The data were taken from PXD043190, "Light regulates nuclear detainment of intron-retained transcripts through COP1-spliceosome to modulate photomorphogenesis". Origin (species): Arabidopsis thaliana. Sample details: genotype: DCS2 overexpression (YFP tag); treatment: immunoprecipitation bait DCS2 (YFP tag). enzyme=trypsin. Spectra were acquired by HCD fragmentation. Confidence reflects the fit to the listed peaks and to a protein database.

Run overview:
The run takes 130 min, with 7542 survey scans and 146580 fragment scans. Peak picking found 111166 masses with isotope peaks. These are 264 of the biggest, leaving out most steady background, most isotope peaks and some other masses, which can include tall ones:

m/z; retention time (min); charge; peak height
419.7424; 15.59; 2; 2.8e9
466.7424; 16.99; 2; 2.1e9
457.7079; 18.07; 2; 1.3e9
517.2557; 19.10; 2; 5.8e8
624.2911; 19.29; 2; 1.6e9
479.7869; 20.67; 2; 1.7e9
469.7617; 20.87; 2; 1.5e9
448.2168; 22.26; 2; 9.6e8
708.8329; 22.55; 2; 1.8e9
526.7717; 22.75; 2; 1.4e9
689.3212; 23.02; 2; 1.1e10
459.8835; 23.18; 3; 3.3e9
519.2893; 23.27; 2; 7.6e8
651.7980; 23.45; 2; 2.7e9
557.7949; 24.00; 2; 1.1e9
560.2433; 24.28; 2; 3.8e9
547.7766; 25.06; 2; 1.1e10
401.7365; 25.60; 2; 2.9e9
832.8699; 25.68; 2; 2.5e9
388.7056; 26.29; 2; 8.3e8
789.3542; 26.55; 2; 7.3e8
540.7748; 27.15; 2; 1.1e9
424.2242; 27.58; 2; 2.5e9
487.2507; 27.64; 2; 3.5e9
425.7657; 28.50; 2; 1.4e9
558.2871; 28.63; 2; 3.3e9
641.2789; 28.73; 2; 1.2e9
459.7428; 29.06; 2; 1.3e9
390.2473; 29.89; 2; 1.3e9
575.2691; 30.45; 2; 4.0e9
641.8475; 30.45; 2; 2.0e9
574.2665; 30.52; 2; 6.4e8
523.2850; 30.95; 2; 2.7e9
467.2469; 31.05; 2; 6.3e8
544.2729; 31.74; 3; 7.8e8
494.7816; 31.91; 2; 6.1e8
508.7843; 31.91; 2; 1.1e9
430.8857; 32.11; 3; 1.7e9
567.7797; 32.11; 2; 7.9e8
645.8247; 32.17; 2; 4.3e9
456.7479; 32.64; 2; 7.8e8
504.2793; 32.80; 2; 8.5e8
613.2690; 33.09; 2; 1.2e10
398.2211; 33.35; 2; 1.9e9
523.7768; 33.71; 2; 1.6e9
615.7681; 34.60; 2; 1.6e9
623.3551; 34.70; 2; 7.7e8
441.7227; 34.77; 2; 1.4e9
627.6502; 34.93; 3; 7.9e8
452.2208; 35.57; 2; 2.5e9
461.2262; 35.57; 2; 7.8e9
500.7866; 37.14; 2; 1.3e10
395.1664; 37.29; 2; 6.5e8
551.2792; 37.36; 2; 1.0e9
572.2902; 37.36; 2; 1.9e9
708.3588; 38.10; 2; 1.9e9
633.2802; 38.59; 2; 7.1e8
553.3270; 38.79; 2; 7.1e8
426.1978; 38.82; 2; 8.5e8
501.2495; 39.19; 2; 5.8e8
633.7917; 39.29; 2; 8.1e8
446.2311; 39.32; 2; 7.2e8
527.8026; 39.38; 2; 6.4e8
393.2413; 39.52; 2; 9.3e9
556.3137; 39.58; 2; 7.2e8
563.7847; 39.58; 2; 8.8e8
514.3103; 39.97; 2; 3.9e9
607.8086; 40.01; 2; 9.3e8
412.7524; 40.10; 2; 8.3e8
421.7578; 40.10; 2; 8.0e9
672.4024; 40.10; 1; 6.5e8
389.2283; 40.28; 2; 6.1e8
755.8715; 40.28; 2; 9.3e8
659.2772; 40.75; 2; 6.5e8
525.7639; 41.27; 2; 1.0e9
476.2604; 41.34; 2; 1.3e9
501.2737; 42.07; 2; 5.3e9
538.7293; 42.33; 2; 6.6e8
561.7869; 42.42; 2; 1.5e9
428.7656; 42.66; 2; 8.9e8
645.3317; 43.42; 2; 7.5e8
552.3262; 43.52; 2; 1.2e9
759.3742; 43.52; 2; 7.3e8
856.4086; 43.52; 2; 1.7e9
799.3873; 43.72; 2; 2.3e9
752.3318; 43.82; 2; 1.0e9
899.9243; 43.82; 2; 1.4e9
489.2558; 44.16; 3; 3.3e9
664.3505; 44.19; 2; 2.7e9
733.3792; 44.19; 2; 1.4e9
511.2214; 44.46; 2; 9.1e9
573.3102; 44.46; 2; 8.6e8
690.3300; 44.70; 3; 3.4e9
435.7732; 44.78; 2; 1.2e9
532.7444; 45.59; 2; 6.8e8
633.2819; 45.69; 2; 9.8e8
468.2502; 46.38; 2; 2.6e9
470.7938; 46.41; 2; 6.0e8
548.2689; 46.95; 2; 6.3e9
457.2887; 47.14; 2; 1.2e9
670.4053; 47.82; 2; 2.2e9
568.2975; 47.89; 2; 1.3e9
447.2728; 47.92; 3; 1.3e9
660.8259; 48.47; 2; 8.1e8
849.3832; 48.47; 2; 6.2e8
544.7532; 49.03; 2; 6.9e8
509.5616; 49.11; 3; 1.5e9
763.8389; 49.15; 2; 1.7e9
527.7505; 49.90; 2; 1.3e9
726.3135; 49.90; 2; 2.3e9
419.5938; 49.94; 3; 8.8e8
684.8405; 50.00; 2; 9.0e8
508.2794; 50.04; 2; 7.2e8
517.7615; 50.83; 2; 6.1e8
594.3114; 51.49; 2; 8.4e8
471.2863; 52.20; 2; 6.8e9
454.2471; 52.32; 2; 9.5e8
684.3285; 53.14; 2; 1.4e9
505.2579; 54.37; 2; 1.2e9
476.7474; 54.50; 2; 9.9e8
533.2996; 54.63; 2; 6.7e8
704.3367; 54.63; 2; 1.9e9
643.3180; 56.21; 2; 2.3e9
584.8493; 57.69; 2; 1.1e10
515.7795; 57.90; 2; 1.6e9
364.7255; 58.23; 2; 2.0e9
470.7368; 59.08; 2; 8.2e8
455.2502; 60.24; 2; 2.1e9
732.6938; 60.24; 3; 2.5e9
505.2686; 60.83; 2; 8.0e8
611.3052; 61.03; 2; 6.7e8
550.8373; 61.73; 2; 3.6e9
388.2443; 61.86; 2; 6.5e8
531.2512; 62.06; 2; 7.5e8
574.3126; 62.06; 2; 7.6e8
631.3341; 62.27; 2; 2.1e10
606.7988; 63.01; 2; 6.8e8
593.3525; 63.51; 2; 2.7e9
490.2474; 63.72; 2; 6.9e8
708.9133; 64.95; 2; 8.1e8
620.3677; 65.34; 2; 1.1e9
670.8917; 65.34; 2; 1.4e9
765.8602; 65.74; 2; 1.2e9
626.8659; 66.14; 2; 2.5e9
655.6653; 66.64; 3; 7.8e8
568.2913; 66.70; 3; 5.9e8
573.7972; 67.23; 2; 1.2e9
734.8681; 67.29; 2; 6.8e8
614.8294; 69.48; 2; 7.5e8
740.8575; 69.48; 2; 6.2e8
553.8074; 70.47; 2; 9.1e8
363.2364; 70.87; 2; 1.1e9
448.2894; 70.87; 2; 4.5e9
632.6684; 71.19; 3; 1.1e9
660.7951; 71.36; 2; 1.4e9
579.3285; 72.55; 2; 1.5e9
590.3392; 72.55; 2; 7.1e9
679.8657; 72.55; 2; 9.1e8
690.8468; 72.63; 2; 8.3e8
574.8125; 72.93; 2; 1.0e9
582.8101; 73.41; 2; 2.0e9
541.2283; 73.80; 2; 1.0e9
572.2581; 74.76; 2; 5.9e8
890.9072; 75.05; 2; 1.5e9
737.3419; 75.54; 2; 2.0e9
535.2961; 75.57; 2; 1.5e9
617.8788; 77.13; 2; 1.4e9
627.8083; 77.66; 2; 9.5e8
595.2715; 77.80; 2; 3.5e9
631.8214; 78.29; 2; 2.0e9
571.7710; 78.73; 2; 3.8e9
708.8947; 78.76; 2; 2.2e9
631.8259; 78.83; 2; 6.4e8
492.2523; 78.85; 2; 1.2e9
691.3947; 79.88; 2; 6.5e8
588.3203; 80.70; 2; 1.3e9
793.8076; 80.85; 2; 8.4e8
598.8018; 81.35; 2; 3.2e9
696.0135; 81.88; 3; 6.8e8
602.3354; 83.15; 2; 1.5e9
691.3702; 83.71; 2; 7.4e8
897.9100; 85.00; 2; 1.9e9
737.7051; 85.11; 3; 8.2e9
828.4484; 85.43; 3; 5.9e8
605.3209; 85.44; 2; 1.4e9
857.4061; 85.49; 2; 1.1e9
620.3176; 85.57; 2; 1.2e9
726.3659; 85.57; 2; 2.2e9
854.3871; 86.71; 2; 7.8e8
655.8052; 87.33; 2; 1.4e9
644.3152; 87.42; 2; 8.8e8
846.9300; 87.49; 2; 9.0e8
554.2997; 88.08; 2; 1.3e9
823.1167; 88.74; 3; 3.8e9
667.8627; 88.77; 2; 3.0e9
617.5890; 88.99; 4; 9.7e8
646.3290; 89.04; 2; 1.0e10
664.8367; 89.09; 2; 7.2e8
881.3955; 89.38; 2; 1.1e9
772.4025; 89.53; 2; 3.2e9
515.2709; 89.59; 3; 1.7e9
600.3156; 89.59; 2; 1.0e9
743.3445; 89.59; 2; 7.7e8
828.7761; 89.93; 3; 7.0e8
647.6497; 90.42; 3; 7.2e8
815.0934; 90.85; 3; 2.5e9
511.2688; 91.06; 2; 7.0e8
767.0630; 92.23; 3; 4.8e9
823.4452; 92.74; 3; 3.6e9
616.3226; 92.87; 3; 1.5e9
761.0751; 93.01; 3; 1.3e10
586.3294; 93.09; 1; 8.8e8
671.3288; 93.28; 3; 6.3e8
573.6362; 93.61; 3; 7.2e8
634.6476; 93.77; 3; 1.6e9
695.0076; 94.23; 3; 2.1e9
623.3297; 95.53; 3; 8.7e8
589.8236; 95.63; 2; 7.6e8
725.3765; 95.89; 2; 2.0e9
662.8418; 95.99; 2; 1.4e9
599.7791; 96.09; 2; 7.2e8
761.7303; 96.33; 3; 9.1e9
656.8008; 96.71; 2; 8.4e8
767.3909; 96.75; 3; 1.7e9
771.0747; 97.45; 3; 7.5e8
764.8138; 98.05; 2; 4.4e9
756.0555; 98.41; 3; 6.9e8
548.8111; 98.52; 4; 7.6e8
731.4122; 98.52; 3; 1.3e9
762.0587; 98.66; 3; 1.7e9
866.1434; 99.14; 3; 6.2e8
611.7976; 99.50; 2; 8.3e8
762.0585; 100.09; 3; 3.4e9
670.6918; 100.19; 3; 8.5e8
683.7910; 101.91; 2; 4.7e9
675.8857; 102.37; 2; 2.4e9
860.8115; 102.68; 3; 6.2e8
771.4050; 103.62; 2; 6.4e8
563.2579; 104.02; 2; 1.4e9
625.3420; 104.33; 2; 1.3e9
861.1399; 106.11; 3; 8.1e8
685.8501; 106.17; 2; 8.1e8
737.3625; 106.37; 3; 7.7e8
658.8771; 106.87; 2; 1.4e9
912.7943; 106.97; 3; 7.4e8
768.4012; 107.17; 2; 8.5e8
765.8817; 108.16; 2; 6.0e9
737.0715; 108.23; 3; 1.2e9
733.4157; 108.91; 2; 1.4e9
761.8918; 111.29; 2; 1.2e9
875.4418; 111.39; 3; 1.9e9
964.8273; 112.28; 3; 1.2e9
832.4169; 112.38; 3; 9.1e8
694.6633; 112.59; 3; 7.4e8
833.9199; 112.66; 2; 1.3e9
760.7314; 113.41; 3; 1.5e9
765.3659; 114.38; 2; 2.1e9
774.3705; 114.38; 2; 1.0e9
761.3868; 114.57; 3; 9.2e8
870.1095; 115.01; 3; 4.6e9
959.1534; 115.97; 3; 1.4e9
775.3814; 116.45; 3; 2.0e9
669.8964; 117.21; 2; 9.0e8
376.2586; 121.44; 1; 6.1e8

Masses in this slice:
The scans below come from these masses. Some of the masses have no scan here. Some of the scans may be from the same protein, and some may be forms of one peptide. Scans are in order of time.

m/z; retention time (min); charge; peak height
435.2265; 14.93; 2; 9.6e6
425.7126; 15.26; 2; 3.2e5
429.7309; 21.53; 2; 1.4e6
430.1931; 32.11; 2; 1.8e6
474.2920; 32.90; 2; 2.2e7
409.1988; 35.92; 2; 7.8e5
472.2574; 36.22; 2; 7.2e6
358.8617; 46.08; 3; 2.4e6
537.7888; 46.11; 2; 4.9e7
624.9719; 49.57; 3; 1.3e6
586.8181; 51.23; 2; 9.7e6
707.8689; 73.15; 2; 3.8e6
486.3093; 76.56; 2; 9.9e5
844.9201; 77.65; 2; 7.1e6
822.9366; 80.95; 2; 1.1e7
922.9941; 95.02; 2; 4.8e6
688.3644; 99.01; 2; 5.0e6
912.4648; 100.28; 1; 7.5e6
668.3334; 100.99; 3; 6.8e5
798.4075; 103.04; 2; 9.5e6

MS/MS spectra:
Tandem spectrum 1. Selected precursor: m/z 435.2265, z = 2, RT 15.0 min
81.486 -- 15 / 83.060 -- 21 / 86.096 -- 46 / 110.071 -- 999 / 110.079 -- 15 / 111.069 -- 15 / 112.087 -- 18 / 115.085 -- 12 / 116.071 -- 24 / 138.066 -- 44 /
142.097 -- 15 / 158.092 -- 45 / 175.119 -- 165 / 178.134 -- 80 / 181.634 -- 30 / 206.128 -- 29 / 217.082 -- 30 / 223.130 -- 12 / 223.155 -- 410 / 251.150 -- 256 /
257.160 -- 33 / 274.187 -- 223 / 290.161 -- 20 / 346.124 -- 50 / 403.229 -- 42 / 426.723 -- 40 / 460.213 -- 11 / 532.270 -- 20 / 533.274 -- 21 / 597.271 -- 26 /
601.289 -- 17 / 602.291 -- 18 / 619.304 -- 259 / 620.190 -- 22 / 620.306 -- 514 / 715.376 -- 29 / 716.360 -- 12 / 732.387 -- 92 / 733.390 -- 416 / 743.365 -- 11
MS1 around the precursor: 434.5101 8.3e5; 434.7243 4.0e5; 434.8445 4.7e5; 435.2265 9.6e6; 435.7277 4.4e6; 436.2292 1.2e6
Labelled peaks: 175.12 y1, 274.19 y2, 403.23 y3, 532.27 y4, 619.30 y5, 732.39 y6, 251.15 b2, 158.09 y1-NH3, 257.16 y2-NH3, 601.29 y5-H2O, 223.16 a2, 217.08 int. SE, 346.12 int. SEE, 86.10 Imm-L/I, 110.07 Imm-H, 112.09 Imm-R-NH3
Best candidate: HLSEEVR
Estimated confidence: 0.99

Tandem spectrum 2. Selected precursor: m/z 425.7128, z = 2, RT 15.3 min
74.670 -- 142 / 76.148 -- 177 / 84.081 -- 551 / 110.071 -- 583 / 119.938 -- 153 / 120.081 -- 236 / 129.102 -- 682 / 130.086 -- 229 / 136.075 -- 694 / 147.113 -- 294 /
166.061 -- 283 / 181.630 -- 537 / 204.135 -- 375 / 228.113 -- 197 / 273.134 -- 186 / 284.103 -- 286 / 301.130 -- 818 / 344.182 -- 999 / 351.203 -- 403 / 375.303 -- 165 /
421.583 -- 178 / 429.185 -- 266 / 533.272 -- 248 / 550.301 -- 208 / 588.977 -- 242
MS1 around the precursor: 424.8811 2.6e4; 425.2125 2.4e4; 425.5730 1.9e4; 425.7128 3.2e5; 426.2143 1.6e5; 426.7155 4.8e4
Labelled peaks: 147.11 y1, 204.14 y2, 351.20 y3, 550.30 y5, 344.18 y6++, 301.13 b2, 429.19 b3, 129.10 y1-H2O, 130.09 y1-NH3, 533.27 y5-NH3, 273.13 a2, 84.08 Imm-K-NH3, 110.07 Imm-H, 120.08 Imm-F, 136.08 Imm-Y
Best candidate: YHQAFGK
Estimated confidence: 0.99

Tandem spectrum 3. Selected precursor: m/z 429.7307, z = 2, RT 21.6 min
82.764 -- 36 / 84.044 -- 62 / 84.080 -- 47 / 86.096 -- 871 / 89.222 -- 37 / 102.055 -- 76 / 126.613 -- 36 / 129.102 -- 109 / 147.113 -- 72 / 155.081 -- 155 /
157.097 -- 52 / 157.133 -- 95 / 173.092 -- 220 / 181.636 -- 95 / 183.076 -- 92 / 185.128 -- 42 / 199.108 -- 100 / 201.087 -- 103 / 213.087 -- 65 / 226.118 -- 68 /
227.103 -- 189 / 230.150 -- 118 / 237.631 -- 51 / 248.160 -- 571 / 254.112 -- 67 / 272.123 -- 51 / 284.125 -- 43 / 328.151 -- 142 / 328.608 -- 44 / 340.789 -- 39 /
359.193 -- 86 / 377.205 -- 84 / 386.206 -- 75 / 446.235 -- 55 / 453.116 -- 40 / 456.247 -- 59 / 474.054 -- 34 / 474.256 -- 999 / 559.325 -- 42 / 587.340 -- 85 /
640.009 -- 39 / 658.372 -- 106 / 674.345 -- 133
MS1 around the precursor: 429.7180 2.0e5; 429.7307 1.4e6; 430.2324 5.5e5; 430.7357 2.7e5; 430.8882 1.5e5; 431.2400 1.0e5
Labelled peaks: 147.11 y1, 248.16 y2, 377.21 y3, 474.26 y4, 237.63 y4++, 587.34 y5, 658.37 y6, 201.09 b2, 272.12 b3, 129.10 y1-H2O, 230.15 y2-H2O, 359.19 y3-H2O, 456.25 y4-H2O, 183.08 b2-H2O, 254.11 b3-H2O, 102.06 a1, 173.09 a2, 157.13 int. AL-CO, 185.13 int. AL, 199.11 int. PE-CO, 227.10 int. PE, 328.15 int. PET, 84.04 Imm-E-H2O, 84.08 Imm-K-NH3, 86.10 Imm-L/I
Best candidate: EAALPETK
Estimated confidence: 0.99

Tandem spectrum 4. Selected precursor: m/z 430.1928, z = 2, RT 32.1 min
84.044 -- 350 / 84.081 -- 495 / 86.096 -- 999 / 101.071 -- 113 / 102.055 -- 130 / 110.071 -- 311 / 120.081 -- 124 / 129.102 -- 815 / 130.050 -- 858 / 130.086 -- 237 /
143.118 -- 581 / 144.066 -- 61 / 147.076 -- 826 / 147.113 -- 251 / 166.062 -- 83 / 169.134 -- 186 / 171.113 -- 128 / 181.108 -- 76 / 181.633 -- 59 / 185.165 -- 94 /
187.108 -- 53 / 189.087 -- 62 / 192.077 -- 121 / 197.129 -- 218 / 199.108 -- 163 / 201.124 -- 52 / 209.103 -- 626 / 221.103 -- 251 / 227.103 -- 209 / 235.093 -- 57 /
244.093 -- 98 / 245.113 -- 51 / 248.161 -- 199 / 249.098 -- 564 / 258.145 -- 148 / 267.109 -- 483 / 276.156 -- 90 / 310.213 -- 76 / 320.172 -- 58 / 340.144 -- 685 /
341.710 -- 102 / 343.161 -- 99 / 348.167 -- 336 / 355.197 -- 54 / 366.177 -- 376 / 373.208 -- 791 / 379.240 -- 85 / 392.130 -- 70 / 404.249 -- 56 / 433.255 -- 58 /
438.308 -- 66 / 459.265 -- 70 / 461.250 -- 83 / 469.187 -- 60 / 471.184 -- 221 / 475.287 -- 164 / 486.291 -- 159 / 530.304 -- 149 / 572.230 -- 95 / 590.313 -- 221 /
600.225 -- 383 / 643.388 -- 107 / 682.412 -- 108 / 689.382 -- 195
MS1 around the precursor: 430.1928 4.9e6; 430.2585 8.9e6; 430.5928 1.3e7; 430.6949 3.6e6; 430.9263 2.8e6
Labelled peaks: 147.08 y1, 209.10 b2, 340.14 b3, 471.18 b4, 600.23 b5, 130.05 y1-NH3, 181.11 a2, 572.23 a5, 392.13 int. MME, 84.04 Imm-E-H2O, 86.10 Imm-L/I, 101.07 Imm-Q, 102.06 Imm-E, 110.07 Imm-H
Best candidate: AHMMEIQ
Estimated confidence: 0.95

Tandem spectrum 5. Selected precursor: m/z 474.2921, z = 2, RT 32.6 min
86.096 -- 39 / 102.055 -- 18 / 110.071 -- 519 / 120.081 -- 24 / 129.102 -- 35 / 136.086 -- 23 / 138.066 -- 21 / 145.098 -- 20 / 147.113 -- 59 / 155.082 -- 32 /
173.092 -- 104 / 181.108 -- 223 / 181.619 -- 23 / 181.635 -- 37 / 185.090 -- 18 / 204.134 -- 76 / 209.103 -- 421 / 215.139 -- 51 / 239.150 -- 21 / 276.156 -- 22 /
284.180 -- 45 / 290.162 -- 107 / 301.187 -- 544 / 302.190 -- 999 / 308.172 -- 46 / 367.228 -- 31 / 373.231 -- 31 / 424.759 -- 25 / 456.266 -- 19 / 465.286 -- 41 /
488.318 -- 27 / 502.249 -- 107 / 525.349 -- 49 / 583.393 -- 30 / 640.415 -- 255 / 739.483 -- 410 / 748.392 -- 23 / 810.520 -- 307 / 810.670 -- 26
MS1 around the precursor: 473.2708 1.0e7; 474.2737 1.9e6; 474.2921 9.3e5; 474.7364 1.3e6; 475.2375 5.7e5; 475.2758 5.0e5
Labelled peaks: 215.14 y2, 583.39 y5, 640.42 y6, 739.48 y7, 810.52 y8, 209.10 b2, 308.17 b3, 367.23 b7++, 290.16 b3-H2O, 181.11 a2, 465.29 prec-H2O++, 86.10 Imm-L/I, 110.07 Imm-H
Best candidate: HAVGLVRPV
Estimated confidence: 0.99

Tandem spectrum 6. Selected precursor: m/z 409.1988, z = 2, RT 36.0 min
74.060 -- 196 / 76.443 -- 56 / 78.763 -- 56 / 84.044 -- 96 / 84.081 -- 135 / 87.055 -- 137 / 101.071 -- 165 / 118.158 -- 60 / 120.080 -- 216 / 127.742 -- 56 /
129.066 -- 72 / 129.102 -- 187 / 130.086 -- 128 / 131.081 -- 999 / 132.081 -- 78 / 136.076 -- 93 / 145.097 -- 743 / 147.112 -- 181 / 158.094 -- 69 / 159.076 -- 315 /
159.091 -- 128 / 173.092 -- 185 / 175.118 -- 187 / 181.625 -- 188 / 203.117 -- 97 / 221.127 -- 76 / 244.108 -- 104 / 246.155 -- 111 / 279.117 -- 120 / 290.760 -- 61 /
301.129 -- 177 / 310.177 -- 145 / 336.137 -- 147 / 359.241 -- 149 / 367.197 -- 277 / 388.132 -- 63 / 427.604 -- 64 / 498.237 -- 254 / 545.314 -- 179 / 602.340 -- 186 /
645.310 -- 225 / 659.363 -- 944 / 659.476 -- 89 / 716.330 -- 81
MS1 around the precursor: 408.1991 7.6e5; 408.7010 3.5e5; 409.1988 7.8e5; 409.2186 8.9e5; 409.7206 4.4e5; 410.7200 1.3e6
Labelled peaks: 147.11 y1, 310.18 y2, 367.20 y3, 498.24 y4, 645.31 y5, 173.09 b2, 129.10 y1-H2O, 130.09 y1-NH3, 74.06 a1, 145.10 a2, 336.14 int. FMG, 84.08 Imm-K-NH3, 120.08 Imm-F, 136.08 Imm-Y
Best candidate: TAFMGYK
Estimated confidence: 0.99

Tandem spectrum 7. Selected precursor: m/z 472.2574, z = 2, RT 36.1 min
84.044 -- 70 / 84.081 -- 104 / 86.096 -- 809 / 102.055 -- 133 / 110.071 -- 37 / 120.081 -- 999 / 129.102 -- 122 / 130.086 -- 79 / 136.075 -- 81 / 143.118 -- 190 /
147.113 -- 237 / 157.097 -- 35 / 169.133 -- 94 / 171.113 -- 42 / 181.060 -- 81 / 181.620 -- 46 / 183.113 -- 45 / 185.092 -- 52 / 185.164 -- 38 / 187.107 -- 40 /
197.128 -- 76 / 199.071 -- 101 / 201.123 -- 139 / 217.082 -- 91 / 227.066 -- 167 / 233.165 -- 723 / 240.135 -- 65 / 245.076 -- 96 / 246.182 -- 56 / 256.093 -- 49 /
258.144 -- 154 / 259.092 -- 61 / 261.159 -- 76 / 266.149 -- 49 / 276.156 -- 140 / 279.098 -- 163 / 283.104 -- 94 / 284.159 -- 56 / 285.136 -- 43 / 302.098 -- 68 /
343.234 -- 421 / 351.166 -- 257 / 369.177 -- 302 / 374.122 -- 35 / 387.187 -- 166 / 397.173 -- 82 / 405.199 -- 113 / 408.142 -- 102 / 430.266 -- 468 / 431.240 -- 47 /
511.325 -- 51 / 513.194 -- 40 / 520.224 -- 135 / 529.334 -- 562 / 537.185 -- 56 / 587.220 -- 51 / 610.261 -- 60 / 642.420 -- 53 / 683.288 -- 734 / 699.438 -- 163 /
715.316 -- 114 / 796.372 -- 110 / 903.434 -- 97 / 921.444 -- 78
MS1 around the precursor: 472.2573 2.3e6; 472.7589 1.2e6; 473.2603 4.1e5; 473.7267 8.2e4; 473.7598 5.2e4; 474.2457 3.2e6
Labelled peaks: 147.11 y1, 246.18 y2, 343.23 y3, 430.27 y4, 529.33 y5, 642.42 y6, 699.44 y7, 245.08 b2, 302.10 b3, 129.10 y1-H2O, 130.09 y1-NH3, 511.33 y5-H2O, 227.07 b2-H2O, 397.17 b4-H2O, 102.06 a1, 217.08 a2, 266.15 int. VSP-H2O, 284.16 int. VSP, 84.04 Imm-E-H2O, 84.08 Imm-K-NH3, 86.10 Imm-L/I
Best candidate: EDGIVSPVK
Estimated confidence: 0.99

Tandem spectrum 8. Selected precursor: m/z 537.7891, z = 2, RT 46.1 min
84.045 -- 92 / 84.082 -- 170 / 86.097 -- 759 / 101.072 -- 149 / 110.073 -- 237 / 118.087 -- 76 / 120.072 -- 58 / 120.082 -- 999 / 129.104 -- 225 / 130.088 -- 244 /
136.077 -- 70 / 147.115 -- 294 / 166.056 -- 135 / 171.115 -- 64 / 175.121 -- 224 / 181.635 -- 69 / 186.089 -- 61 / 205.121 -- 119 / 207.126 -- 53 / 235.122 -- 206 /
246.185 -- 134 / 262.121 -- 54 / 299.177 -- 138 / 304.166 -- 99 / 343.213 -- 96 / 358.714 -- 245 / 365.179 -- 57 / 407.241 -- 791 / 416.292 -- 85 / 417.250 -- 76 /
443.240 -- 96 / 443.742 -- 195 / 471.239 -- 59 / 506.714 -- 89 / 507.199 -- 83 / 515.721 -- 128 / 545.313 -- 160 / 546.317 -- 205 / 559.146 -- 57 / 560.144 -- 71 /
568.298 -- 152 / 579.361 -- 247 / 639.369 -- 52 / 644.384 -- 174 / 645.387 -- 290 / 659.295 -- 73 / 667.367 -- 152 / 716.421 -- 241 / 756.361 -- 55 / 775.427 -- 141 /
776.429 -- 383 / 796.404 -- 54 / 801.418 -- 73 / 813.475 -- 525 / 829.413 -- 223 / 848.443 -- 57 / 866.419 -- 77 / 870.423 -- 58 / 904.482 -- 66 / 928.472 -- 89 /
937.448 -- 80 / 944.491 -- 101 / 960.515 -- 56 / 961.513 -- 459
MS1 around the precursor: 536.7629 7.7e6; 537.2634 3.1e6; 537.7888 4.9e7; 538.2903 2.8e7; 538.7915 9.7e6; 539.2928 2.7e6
Labelled peaks: 147.12 y1, 246.19 y2, 416.29 y4, 579.36 y5, 716.42 y6, 358.71 y6++, 813.48 y7, 407.24 y7++, 262.12 b3, 659.30 b6, 829.41 b8, 928.47 b9, 129.10 y1-H2O, 130.09 y1-NH3, 801.42 a8, 171.12 int. GI, 207.13 int. PH-CO, 235.12 int. PH, 471.24 int. HYGI, 568.30 int. PHYGI, 667.37 int. PHYGIV, 84.08 Imm-K-NH3, 86.10 Imm-L/I, 110.07 Imm-H, 120.08 Imm-F, 136.08 Imm-Y
Best candidate: GGFPHYGIVK
Estimated confidence: 0.99

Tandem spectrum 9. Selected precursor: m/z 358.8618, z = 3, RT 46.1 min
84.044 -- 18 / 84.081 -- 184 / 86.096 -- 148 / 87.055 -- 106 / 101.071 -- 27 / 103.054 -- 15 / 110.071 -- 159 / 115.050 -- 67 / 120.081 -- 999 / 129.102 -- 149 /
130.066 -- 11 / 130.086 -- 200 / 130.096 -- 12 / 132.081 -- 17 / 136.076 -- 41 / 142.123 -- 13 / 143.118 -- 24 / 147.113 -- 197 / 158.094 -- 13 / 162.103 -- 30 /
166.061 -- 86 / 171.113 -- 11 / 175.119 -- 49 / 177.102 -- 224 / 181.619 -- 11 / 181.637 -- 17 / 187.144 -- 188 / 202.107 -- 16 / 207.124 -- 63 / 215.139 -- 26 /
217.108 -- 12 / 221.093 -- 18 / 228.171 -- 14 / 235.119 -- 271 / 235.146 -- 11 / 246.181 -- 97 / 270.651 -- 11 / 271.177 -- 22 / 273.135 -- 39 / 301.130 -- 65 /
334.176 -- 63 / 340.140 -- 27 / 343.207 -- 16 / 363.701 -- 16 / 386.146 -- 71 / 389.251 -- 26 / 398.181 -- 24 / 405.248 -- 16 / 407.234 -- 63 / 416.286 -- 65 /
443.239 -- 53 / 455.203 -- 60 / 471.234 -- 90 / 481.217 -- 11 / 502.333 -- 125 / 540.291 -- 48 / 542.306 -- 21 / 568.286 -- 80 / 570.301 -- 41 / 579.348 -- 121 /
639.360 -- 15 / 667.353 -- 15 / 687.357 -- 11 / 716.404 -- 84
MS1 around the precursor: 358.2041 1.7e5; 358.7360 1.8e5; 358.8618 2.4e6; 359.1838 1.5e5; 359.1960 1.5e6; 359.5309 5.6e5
The same neutral mass as scan 8, in a different charge state and at about the same time. Recurring here: that scan's y1, y2, y4, y5, y6 and y7++.
Labelled peaks: 147.11 y1, 246.18 y2, 416.29 y4, 579.35 y5, 716.40 y6, 407.23 y7++, 115.05 b2, 129.10 y1-H2O, 130.09 y1-NH3, 228.17 y2-H2O, 87.06 a2, 143.12 int. GI-CO, 171.11 int. GI, 207.12 int. PH-CO, 221.09 int. YG, 235.12 int. PH, 273.14 int. HY-CO, 301.13 int. HY, 334.18 int. YGI, 398.18 int. PHY, 455.20 int. PHYG, 471.23 int. HYGI, 568.29 int. PHYGI, 667.35 int. PHYGIV, 84.08 Imm-K-NH3, 86.10 Imm-L/I, 110.07 Imm-H, 120.08 Imm-F, 136.08 Imm-Y
Best candidate: GGFPHYGIVK
Estimated confidence: 0.99

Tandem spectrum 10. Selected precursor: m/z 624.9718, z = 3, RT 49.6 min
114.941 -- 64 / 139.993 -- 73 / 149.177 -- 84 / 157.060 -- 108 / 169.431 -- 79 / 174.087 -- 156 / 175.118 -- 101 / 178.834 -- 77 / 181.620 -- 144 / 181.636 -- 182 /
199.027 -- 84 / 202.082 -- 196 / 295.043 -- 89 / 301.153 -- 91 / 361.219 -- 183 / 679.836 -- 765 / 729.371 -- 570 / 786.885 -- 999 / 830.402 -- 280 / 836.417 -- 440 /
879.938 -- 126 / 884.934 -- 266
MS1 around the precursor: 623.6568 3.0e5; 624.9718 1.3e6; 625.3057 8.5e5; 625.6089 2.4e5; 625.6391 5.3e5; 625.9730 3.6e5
Labelled peaks: 175.12 y1, 361.22 y3, 830.40 y7, 679.84 y12++, 729.37 y13++, 786.89 y14++, 836.42 y15++, 879.94 y16++, 202.08 b2, 301.15 b3, 174.09 a2
Best candidate: NSVDVGSLRDPQEDSVR
Estimated confidence: 0.99

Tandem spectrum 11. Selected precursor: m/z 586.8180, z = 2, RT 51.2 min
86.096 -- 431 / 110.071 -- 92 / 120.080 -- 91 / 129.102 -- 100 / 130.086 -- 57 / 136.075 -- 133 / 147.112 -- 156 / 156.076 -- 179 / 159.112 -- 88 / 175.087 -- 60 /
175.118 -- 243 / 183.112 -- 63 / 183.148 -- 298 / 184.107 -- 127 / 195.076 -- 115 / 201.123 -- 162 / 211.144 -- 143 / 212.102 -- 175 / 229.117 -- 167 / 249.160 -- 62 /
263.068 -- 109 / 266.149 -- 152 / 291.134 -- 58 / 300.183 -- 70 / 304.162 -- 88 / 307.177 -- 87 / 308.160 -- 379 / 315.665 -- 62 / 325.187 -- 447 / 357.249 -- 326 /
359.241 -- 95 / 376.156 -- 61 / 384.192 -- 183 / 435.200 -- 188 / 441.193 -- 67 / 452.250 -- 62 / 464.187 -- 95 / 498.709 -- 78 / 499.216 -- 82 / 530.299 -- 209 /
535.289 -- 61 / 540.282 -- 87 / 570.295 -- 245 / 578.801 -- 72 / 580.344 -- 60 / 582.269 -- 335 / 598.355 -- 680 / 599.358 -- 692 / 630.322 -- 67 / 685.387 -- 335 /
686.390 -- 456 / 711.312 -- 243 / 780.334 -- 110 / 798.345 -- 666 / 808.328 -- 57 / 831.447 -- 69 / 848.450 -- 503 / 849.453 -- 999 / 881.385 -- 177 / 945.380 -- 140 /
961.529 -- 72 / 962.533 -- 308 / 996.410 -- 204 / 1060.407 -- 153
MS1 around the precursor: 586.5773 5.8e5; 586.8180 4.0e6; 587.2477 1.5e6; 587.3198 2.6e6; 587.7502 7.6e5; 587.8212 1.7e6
Labelled peaks: 147.11 y1, 357.25 y3, 598.36 y6, 685.39 y7, 848.45 y8, 961.53 y9, 212.10 b2, 325.19 b3, 129.10 y1-H2O, 130.09 y1-NH3, 580.34 y6-H2O, 195.08 b2-NH3, 307.18 b3-H2O, 308.16 b3-NH3, 184.11 a2, 452.25 int. PGSPI, 86.10 Imm-L/I, 136.08 Imm-Y
Best candidate: NPIYSPGSPIK
Estimated confidence: 0.99
Probable second peptide in the scan: LDM[Oxidation]SEFMER [z=2] - 175.12 y1, 229.12 b2, 304.16 y2, 376.16 b3, 435.20 y3, 582.27 y4, 711.31 y5, 798.35 y6, 945.38 y7, 1060.41 y8

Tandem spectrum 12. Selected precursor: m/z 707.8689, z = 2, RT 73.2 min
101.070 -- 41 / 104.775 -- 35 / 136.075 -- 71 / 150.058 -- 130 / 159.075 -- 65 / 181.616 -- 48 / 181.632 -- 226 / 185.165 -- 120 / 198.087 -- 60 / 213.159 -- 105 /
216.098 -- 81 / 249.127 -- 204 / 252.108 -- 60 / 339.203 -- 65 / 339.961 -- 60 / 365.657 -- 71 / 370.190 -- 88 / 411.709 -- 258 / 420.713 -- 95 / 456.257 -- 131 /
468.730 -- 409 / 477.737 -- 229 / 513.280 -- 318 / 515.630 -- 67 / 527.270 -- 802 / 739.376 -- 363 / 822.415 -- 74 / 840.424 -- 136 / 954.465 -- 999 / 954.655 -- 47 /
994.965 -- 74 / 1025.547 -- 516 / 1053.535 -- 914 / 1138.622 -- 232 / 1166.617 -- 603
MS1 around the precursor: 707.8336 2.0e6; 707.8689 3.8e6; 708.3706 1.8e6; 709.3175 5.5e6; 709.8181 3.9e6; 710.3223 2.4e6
Labelled peaks: 150.06 y1, 249.13 y2, 456.26 b4, 513.28 b5, 739.38 b7, 370.19 b7++, 840.42 b8, 420.71 b8++, 954.47 b9, 477.74 b9++, 1053.54 b10, 527.27 b10++, 1166.62 b11, 822.42 b8-H2O, 411.71 b8-H2O++, 468.73 b9-H2O++, 1138.62 a11, 185.17 int. VL-CO, 198.09 int. TN-H2O, 213.16 int. VL, 216.10 int. TN
Best candidate: RAEVGPETNVLVM
Estimated confidence: 0.99

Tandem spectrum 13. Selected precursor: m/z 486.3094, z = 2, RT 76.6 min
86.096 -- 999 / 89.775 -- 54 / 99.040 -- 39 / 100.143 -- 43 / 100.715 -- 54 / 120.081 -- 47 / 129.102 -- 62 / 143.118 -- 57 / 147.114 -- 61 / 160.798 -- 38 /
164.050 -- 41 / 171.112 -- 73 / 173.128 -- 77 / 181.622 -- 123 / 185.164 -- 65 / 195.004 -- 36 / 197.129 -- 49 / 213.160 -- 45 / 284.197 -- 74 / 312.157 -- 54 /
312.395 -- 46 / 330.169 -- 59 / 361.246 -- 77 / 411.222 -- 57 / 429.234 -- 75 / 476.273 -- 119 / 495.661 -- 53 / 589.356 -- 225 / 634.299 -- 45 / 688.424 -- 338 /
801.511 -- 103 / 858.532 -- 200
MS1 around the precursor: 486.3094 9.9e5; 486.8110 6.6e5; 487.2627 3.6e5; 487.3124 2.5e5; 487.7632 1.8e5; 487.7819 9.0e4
Labelled peaks: 147.11 y1, 361.25 y3, 476.27 y4, 589.36 y5, 688.42 y6, 801.51 y7, 858.53 y8, 171.11 b2, 284.20 b3, 129.10 y1-H2O, 143.12 a2, 185.16 int. IV-CO, 213.16 int. IV, 312.16 int. IDT-H2O, 330.17 int. IDT, 429.23 int. VIDT, 86.10 Imm-L/I
Best candidate: LGIVIDTIK
Estimated confidence: 0.99

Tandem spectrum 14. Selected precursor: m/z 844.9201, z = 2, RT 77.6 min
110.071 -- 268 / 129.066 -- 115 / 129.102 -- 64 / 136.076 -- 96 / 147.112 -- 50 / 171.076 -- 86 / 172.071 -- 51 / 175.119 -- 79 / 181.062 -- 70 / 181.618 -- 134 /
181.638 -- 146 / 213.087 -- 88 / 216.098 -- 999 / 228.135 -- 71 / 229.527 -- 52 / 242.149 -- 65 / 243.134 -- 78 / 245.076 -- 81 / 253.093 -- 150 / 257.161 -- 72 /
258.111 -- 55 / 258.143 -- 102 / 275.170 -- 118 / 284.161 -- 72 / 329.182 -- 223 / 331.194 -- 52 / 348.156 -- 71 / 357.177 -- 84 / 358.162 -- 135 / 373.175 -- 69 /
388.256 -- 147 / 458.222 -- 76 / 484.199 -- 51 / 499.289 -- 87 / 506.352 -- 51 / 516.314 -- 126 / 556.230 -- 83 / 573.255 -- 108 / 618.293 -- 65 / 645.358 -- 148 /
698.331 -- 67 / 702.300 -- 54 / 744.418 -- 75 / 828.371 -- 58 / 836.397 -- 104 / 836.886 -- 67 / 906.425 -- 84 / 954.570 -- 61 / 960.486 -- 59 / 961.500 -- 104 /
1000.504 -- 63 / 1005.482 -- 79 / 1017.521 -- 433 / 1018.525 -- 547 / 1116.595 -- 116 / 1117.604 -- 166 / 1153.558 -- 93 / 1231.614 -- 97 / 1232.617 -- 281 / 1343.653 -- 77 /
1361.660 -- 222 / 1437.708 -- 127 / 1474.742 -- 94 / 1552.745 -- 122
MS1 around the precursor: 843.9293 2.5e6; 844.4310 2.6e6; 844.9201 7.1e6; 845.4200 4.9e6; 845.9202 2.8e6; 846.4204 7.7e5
Labelled peaks: 147.11 y1, 275.17 y2, 388.26 y3, 516.31 y4, 645.36 y5, 744.42 y6, 960.49 y8, 1017.52 y9, 1116.60 y10, 1231.61 y11, 216.10 b2, 329.18 b3, 458.22 b4, 573.26 b5, 129.10 y1-H2O, 257.16 y2-H2O, 258.14 y2-NH3, 499.29 y4-NH3, 1000.50 y9-NH3, 1343.65 y12-NH3, 556.23 b5-NH3, 836.40 prec-NH3++, 228.14 int. NL, 242.15 int. QI, 243.13 int. LE, 245.08 int. ED, 357.18 int. NLE, 358.16 int. LED, 1018.53 y9 13C
Best candidate: TNLEDVGSEVEQIQK
Estimated confidence: 0.99

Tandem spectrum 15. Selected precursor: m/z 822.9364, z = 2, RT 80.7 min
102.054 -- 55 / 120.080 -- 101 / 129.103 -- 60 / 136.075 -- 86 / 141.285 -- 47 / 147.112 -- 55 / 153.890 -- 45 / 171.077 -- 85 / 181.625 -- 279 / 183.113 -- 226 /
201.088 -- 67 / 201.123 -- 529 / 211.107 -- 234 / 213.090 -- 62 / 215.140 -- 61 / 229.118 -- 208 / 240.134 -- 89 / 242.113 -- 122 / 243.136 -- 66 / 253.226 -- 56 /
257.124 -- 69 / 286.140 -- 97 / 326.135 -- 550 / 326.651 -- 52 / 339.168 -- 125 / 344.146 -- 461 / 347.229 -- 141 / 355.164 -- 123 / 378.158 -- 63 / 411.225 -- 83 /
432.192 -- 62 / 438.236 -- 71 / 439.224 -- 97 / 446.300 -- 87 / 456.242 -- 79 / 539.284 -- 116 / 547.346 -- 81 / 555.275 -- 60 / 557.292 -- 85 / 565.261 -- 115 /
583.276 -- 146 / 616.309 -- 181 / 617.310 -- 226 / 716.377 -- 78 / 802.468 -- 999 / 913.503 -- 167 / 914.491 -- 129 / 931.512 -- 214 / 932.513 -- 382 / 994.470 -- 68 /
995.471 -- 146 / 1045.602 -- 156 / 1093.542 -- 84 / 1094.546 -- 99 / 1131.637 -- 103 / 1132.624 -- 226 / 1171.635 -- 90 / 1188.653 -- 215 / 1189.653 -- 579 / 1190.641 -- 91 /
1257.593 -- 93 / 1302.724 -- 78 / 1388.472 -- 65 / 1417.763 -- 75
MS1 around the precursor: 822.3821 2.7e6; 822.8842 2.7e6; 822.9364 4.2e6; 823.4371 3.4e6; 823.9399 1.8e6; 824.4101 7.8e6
Labelled peaks: 147.11 y1, 347.23 y3, 446.30 y4, 547.35 y5, 802.47 y8, 931.51 y9, 1131.64 y11, 1188.65 y12, 229.12 b2, 344.15 b3, 129.10 y1-H2O, 913.50 y9-H2O, 914.49 y9-NH3, 1171.64 y12-NH3, 211.11 b2-H2O, 326.14 b3-H2O, 439.22 b4-H2O, 583.28 b6-H2O, 102.05 a1, 201.12 a2, 215.14 int. IE-CO, 243.14 int. IE, 286.14 int. DLG, 557.29 int. PGTTVT
Best candidate: EVDLGSIEPGTTVTVK
Estimated confidence: 0.99

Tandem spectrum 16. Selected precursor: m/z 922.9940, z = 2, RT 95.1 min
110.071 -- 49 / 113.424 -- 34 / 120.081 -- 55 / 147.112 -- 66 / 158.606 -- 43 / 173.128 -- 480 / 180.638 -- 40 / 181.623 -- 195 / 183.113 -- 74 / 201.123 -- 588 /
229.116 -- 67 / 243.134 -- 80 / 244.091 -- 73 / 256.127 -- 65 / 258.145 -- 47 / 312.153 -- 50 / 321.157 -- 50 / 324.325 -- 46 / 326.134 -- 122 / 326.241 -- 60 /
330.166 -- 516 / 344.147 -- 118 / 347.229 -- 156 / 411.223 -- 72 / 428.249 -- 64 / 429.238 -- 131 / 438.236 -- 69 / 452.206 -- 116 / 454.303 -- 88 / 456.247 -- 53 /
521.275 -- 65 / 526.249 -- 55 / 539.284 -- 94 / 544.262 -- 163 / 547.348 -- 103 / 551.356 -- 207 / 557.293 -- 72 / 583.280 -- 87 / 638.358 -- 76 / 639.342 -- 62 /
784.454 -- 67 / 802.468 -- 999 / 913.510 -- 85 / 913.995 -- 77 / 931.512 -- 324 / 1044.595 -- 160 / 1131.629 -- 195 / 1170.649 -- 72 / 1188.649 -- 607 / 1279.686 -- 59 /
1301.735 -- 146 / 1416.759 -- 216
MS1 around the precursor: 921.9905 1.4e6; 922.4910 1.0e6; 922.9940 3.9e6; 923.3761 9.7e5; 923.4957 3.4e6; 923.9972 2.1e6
Relative to scan 15, the neutral mass is about 200.12 Da heavier. Shared peaks include scan 15's y1, y3, y5, y8, y9, y11 and y12. Moved by the same mass: scan 15's b2 to 429.24 (b4 here), b3 to 544.26 (b5 here).
Labelled peaks: 147.11 y1, 347.23 y3, 547.35 y5, 802.47 y8, 931.51 y9, 1044.60 y10, 1131.63 y11, 1188.65 y12, 1301.74 y13, 1416.76 y14, 201.12 b2, 330.17 b3, 429.24 b4, 544.26 b5, 784.45 y8-H2O, 1170.65 y12-H2O, 183.11 b2-H2O, 312.15 b3-H2O, 411.22 b4-H2O, 526.25 b5-H2O, 639.34 b6-H2O, 173.13 a2, 914.00 prec-H2O++, 229.12 int. EV, 243.13 int. LE, 256.13 int. PGT, 258.15 int. LGS, 326.13 int. EVD-H2O, 344.15 int. EVD, 456.25 int. PGTTV, 557.29 int. PGTTVT
Best candidate: SLEVDLGSIEPGTTVTVK
Estimated confidence: 0.99

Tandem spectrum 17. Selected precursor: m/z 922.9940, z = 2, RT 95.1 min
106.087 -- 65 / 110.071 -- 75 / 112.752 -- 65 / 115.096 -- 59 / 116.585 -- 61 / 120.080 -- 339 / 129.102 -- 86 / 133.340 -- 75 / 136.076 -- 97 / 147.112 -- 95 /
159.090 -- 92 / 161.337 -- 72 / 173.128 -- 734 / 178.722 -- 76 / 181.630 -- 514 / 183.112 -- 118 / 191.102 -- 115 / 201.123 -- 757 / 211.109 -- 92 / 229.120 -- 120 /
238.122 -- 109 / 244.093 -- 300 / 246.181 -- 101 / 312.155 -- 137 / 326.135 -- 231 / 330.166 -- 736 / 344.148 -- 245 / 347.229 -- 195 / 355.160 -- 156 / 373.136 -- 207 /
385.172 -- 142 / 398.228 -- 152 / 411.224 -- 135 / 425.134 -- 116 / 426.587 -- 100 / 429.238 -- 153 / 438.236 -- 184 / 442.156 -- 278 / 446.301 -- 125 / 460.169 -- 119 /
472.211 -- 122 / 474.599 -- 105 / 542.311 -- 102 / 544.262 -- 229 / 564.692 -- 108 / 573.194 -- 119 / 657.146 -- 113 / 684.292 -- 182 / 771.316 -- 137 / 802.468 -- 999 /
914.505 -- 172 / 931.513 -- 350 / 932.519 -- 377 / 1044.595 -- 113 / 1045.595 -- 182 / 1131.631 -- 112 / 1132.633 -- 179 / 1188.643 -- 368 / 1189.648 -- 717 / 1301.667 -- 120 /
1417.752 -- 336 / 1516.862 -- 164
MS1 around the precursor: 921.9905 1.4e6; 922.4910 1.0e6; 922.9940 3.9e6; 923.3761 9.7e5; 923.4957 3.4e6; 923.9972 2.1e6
Same precursor as scan 16 and at about the same time. Shared peaks include scan 16's b5, y1, y3, y8, y9, y10, y11 and y12.
Labelled peaks: 147.11 y1, 246.18 y2, 347.23 y3, 446.30 y4, 802.47 y8, 931.51 y9, 1044.60 y10, 1131.63 y11, 1188.64 y12, 201.12 b2, 330.17 b3, 429.24 b4, 544.26 b5, 129.10 y1-H2O, 183.11 b2-H2O, 312.16 b3-H2O, 411.22 b4-H2O, 173.13 a2, 211.11 int. EV-H2O, 229.12 int. EV, 326.14 int. EVD-H2O, 344.15 int. EVD, 385.17 int. EPGT, 932.52 y9 13C
Best candidate: SLEVDLGSIEPGTTVTVK
Estimated confidence: 0.99

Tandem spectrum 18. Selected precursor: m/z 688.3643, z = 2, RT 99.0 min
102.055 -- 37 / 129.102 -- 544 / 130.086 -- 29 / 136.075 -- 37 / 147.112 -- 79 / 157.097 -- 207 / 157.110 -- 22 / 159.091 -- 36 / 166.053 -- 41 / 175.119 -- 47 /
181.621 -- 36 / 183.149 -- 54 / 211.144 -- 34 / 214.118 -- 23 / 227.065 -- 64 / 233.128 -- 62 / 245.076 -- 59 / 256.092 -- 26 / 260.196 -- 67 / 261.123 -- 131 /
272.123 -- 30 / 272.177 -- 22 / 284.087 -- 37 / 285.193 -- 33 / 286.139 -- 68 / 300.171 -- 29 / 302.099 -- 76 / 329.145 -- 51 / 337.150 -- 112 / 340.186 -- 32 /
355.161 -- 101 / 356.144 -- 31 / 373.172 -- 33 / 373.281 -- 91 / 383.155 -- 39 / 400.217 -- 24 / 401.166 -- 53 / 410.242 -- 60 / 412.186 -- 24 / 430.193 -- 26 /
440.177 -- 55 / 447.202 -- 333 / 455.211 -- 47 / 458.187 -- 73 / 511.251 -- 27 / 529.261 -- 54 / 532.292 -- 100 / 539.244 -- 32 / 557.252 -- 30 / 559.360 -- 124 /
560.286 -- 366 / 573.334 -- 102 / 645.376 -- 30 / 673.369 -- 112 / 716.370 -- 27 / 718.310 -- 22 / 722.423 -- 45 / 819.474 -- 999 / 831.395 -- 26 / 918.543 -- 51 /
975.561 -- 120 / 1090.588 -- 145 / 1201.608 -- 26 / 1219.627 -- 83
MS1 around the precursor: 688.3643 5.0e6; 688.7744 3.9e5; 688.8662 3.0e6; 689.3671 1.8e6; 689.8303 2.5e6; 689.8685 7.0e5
Labelled peaks: 147.11 y1, 260.20 y2, 373.28 y3, 559.36 y4, 722.42 y5, 819.47 y6, 410.24 y6++, 918.54 y7, 975.56 y8, 1090.59 y9, 1219.63 y10, 157.10 b2, 286.14 b3, 401.17 b4, 458.19 b5, 557.25 b6, 130.09 y1-NH3, 383.16 b4-H2O, 440.18 b5-H2O, 539.24 b6-H2O, 129.10 a2, 373.17 a4, 430.19 a5, 529.26 a6, 227.07 int. ED-H2O, 233.13 int. PY-CO, 245.08 int. ED, 261.12 int. PY, 272.12 int. DGV, 272.18 int. WL-CO, 284.09 int. EDG-H2O, 300.17 int. WL, 302.10 int. EDG, 447.20 int. PYW, 560.29 int. PYWL, 673.37 int. PYWLI, 102.06 Imm-E, 136.08 Imm-Y, 159.09 Imm-W
Best candidate: GVEDGVPYWLIK
Estimated confidence: 0.99

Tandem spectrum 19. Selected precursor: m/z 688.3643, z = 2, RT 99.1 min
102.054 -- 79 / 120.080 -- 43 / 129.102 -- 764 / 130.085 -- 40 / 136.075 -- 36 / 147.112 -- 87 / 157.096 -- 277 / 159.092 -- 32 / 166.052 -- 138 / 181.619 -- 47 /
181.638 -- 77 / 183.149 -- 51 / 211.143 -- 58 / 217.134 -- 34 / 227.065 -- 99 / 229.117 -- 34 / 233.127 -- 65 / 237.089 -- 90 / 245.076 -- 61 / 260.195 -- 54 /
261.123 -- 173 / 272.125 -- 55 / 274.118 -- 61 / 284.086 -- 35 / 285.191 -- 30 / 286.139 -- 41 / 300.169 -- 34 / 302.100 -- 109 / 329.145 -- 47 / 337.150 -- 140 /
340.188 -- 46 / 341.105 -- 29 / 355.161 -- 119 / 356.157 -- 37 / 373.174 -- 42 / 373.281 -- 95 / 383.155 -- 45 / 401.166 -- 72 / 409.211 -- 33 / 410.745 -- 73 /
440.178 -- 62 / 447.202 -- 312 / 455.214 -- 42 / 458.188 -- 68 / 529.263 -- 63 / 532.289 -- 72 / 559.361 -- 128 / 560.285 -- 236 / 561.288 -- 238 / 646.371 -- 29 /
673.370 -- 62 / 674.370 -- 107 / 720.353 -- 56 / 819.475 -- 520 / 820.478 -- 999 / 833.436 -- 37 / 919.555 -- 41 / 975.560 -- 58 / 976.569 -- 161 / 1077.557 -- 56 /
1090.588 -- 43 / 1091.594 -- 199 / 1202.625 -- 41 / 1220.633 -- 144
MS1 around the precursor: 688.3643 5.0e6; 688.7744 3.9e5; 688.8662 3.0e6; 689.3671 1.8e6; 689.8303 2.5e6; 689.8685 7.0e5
The same precursor as scan 18 and at about the same time. Shared peaks include scan 18's b5, y1, y2, y3, y4, y6, y8 and y9.
Labelled peaks: 147.11 y1, 260.20 y2, 373.28 y3, 559.36 y4, 819.48 y6, 975.56 y8, 1090.59 y9, 157.10 b2, 286.14 b3, 401.17 b4, 458.19 b5, 130.09 y1-NH3, 383.16 b4-H2O, 440.18 b5-H2O, 129.10 a2, 373.17 a4, 272.13 int. DGV, 284.09 int. EDG-H2O, 302.10 int. EDG, 447.20 int. PYW, 560.29 int. PYWL, 673.37 int. PYWLI, 102.05 Imm-E, 136.08 Imm-Y, 159.09 Imm-W
Best candidate: GVEDGVPYWLIK
Estimated confidence: 0.99

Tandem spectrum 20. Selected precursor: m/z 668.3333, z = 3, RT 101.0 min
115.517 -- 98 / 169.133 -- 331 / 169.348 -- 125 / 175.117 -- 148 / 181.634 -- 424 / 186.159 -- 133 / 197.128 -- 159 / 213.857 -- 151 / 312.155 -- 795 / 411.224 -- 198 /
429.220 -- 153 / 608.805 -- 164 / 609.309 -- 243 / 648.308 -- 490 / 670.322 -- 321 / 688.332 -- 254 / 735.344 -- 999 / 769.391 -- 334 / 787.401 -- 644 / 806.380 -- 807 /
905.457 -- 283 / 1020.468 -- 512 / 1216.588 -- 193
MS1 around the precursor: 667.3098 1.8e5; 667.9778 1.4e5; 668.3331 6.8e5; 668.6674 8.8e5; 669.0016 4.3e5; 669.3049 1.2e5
Labelled peaks: 175.12 y1, 648.31 y5, 735.34 y6, 806.38 y7, 905.46 y8, 1020.47 y9, 1216.59 y11, 608.81 y11++, 688.33 b7, 787.40 b8, 670.32 b7-H2O, 769.39 b8-H2O, 169.13 int. VP-CO, 197.13 int. VP, 312.16 int. PVD, 411.22 int. VPVD, 609.31 y11++ 13C
Best candidate: TGPTSMLVPVDVASGETWR
Estimated confidence: 0.90

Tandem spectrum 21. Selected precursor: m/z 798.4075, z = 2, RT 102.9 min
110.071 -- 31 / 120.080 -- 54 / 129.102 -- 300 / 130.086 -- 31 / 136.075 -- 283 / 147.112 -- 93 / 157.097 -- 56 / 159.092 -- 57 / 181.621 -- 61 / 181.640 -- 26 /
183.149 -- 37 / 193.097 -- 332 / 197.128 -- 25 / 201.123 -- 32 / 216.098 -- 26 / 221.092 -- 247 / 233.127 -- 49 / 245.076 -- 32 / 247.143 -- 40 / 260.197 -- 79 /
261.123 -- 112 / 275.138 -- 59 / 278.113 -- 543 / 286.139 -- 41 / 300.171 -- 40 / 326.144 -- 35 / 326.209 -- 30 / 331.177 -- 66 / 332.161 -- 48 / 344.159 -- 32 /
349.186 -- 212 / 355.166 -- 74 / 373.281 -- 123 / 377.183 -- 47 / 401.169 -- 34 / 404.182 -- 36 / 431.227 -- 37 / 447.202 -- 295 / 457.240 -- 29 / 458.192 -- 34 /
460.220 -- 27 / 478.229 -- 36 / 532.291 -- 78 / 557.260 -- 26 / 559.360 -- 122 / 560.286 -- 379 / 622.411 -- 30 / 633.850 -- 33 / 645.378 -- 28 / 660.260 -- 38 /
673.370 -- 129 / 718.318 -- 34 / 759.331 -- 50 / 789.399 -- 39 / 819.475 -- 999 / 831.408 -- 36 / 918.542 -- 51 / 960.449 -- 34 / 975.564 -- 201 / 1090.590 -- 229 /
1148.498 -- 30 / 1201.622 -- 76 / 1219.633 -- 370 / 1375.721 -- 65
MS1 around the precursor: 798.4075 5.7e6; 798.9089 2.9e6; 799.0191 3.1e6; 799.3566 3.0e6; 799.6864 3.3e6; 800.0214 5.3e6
Against scan 18, this peptide measures about 220.09 Da heavier. Recurring here: that scan's y2, y3, y4, y6, y7, y8, y9 and y10. Shifted by that mass: scan 18's b2 to 377.18 (b4 here).
Labelled peaks: 147.11 y1, 260.20 y2, 373.28 y3, 559.36 y4, 819.48 y6, 918.54 y7, 975.56 y8, 1090.59 y9, 1219.63 y10, 1375.72 y12, 221.09 b2, 278.11 b3, 377.18 b4, 129.10 y1-H2O, 130.09 y1-NH3, 1201.62 y10-H2O, 660.26 b7-H2O, 759.33 b8-H2O, 193.10 a2, 349.19 a4, 789.40 prec-H2O++, 157.10 int. GV, 197.13 int. VP, 233.13 int. PY-CO, 245.08 int. ED, 261.12 int. PY, 286.14 int. GVE, 300.17 int. WL, 401.17 int. GVED, 447.20 int. PYW, 560.29 int. PYWL, 673.37 int. PYWLI, 136.08 Imm-Y, 159.09 Imm-W
Best candidate: GYGVEDGVPYWLIK
Estimated confidence: 0.99

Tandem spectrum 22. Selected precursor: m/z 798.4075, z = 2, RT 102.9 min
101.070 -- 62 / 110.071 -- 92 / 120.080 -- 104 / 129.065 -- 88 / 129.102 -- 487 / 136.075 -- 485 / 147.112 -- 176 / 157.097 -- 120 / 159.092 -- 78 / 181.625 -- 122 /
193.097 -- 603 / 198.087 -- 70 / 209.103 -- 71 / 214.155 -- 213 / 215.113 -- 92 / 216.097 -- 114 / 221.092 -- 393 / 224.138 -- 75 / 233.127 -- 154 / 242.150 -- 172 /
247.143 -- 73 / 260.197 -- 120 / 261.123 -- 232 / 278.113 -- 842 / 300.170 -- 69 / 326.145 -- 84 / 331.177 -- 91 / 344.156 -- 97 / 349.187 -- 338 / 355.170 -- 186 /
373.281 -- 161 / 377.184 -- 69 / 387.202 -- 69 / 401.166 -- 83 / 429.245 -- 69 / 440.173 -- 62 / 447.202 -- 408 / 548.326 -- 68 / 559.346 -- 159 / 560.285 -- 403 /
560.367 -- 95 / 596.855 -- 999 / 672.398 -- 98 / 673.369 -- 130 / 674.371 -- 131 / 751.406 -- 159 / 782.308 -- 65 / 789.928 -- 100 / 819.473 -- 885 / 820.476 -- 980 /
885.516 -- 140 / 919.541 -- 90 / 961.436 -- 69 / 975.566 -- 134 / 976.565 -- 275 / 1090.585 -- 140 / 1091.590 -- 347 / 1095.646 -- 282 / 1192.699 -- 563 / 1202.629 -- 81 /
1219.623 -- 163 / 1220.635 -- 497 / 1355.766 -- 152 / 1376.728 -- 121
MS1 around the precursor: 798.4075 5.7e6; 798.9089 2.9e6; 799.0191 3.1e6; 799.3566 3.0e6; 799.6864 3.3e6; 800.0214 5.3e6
Same precursor as scan 21 and at about the same time. Recurring here: scan 21's b4, y1, y2, y3, y6, y8, y9 and y10.
Labelled peaks: 147.11 y1, 260.20 y2, 373.28 y3, 819.47 y6, 975.57 y8, 1090.59 y9, 1219.62 y10, 221.09 b2, 278.11 b3, 377.18 b4, 129.10 y1-H2O, 193.10 a2, 349.19 a4, 401.17 int. GVED, 447.20 int. PYW, 560.29 int. PYWL, 673.37 int. PYWLI, 136.08 Imm-Y, 159.09 Imm-W
Best candidate: GYGVEDGVPYWLIK
Estimated confidence: 0.99

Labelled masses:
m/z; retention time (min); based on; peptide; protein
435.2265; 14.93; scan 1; HLSEEVR; ARP1
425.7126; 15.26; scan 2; YHQAFGK; ALEU (or a close relative)
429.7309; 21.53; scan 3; EAALPETK; ALEU
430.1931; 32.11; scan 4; AHMMEIQ; ARP1
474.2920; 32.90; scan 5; HAVGLVRPV; ALEU (or a close relative)
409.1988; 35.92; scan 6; TAFMGYK; ARP1
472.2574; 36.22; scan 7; EDGIVSPVK; ALEU (or a close relative)
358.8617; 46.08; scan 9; GGFPHYGIVK; ARP1 (or a close relative)
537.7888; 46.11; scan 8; GGFPHYGIVK; ARP1 (or a close relative)
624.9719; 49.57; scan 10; NSVDVGSLRDPQEDSVR; UCR1-1 (or a close relative)
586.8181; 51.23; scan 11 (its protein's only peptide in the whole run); NPIYSPGSPIK; Trafficking protein particle complex subunit (A0A384KVJ5) (rests on one peptide)
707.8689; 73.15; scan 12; RAEVGPETNVLVM; SDH
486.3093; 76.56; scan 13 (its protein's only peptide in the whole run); LGIVIDTIK; Ribosomal L18p/L5e family protein (A0A5S9XEB4) (rests on one peptide)
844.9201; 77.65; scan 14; TNLEDVGSEVEQIQK; SDH
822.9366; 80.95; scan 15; EVDLGSIEPGTTVTVK; UCR1-1 (or a close relative)
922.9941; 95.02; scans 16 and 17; SLEVDLGSIEPGTTVTVK; UCR1-1 (or a close relative)
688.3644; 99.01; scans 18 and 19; GVEDGVPYWLIK; ALEU
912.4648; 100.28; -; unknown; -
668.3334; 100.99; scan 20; TGPTSMLVPVDVASGETWR; PNSB2
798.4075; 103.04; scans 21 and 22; GYGVEDGVPYWLIK; ALEU

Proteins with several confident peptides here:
- Scans 1, 4, 6, 8 and 9: 4 peptides of Large ribosomal subunit protein uL3z (ARP1, P17094). These scans cover residues 44-50, 109-115, 179-185 and 313-322 of its 389 residues. 1 of the peptides could also come from a close relative.
- Scans 2, 3, 5, 7, 18, 19, 21 and 22: 6 peptides of Thiol protease aleurain (ALEU, Q8H166). These scans cover residues 138-145, 149-157, 178-184, 265-273 and 311-324 of its 358 residues. 3 of the peptides could also come from a close relative.
- Scans 10, 15, 16 and 17: 3 peptides of Cytochrome b-c1 complex subunit Rieske-1, mitochondrial (UCR1-1, Q94JS0). These scans cover residues 149-166 and 186-202 of its 272 residues. Each could also come from a close relative.
- Scans 12 and 14: 2 peptides of Sorbitol dehydrogenase (SDH, Q9FJ95). These scans cover residues 176-188 and 235-249 of its 364 residues.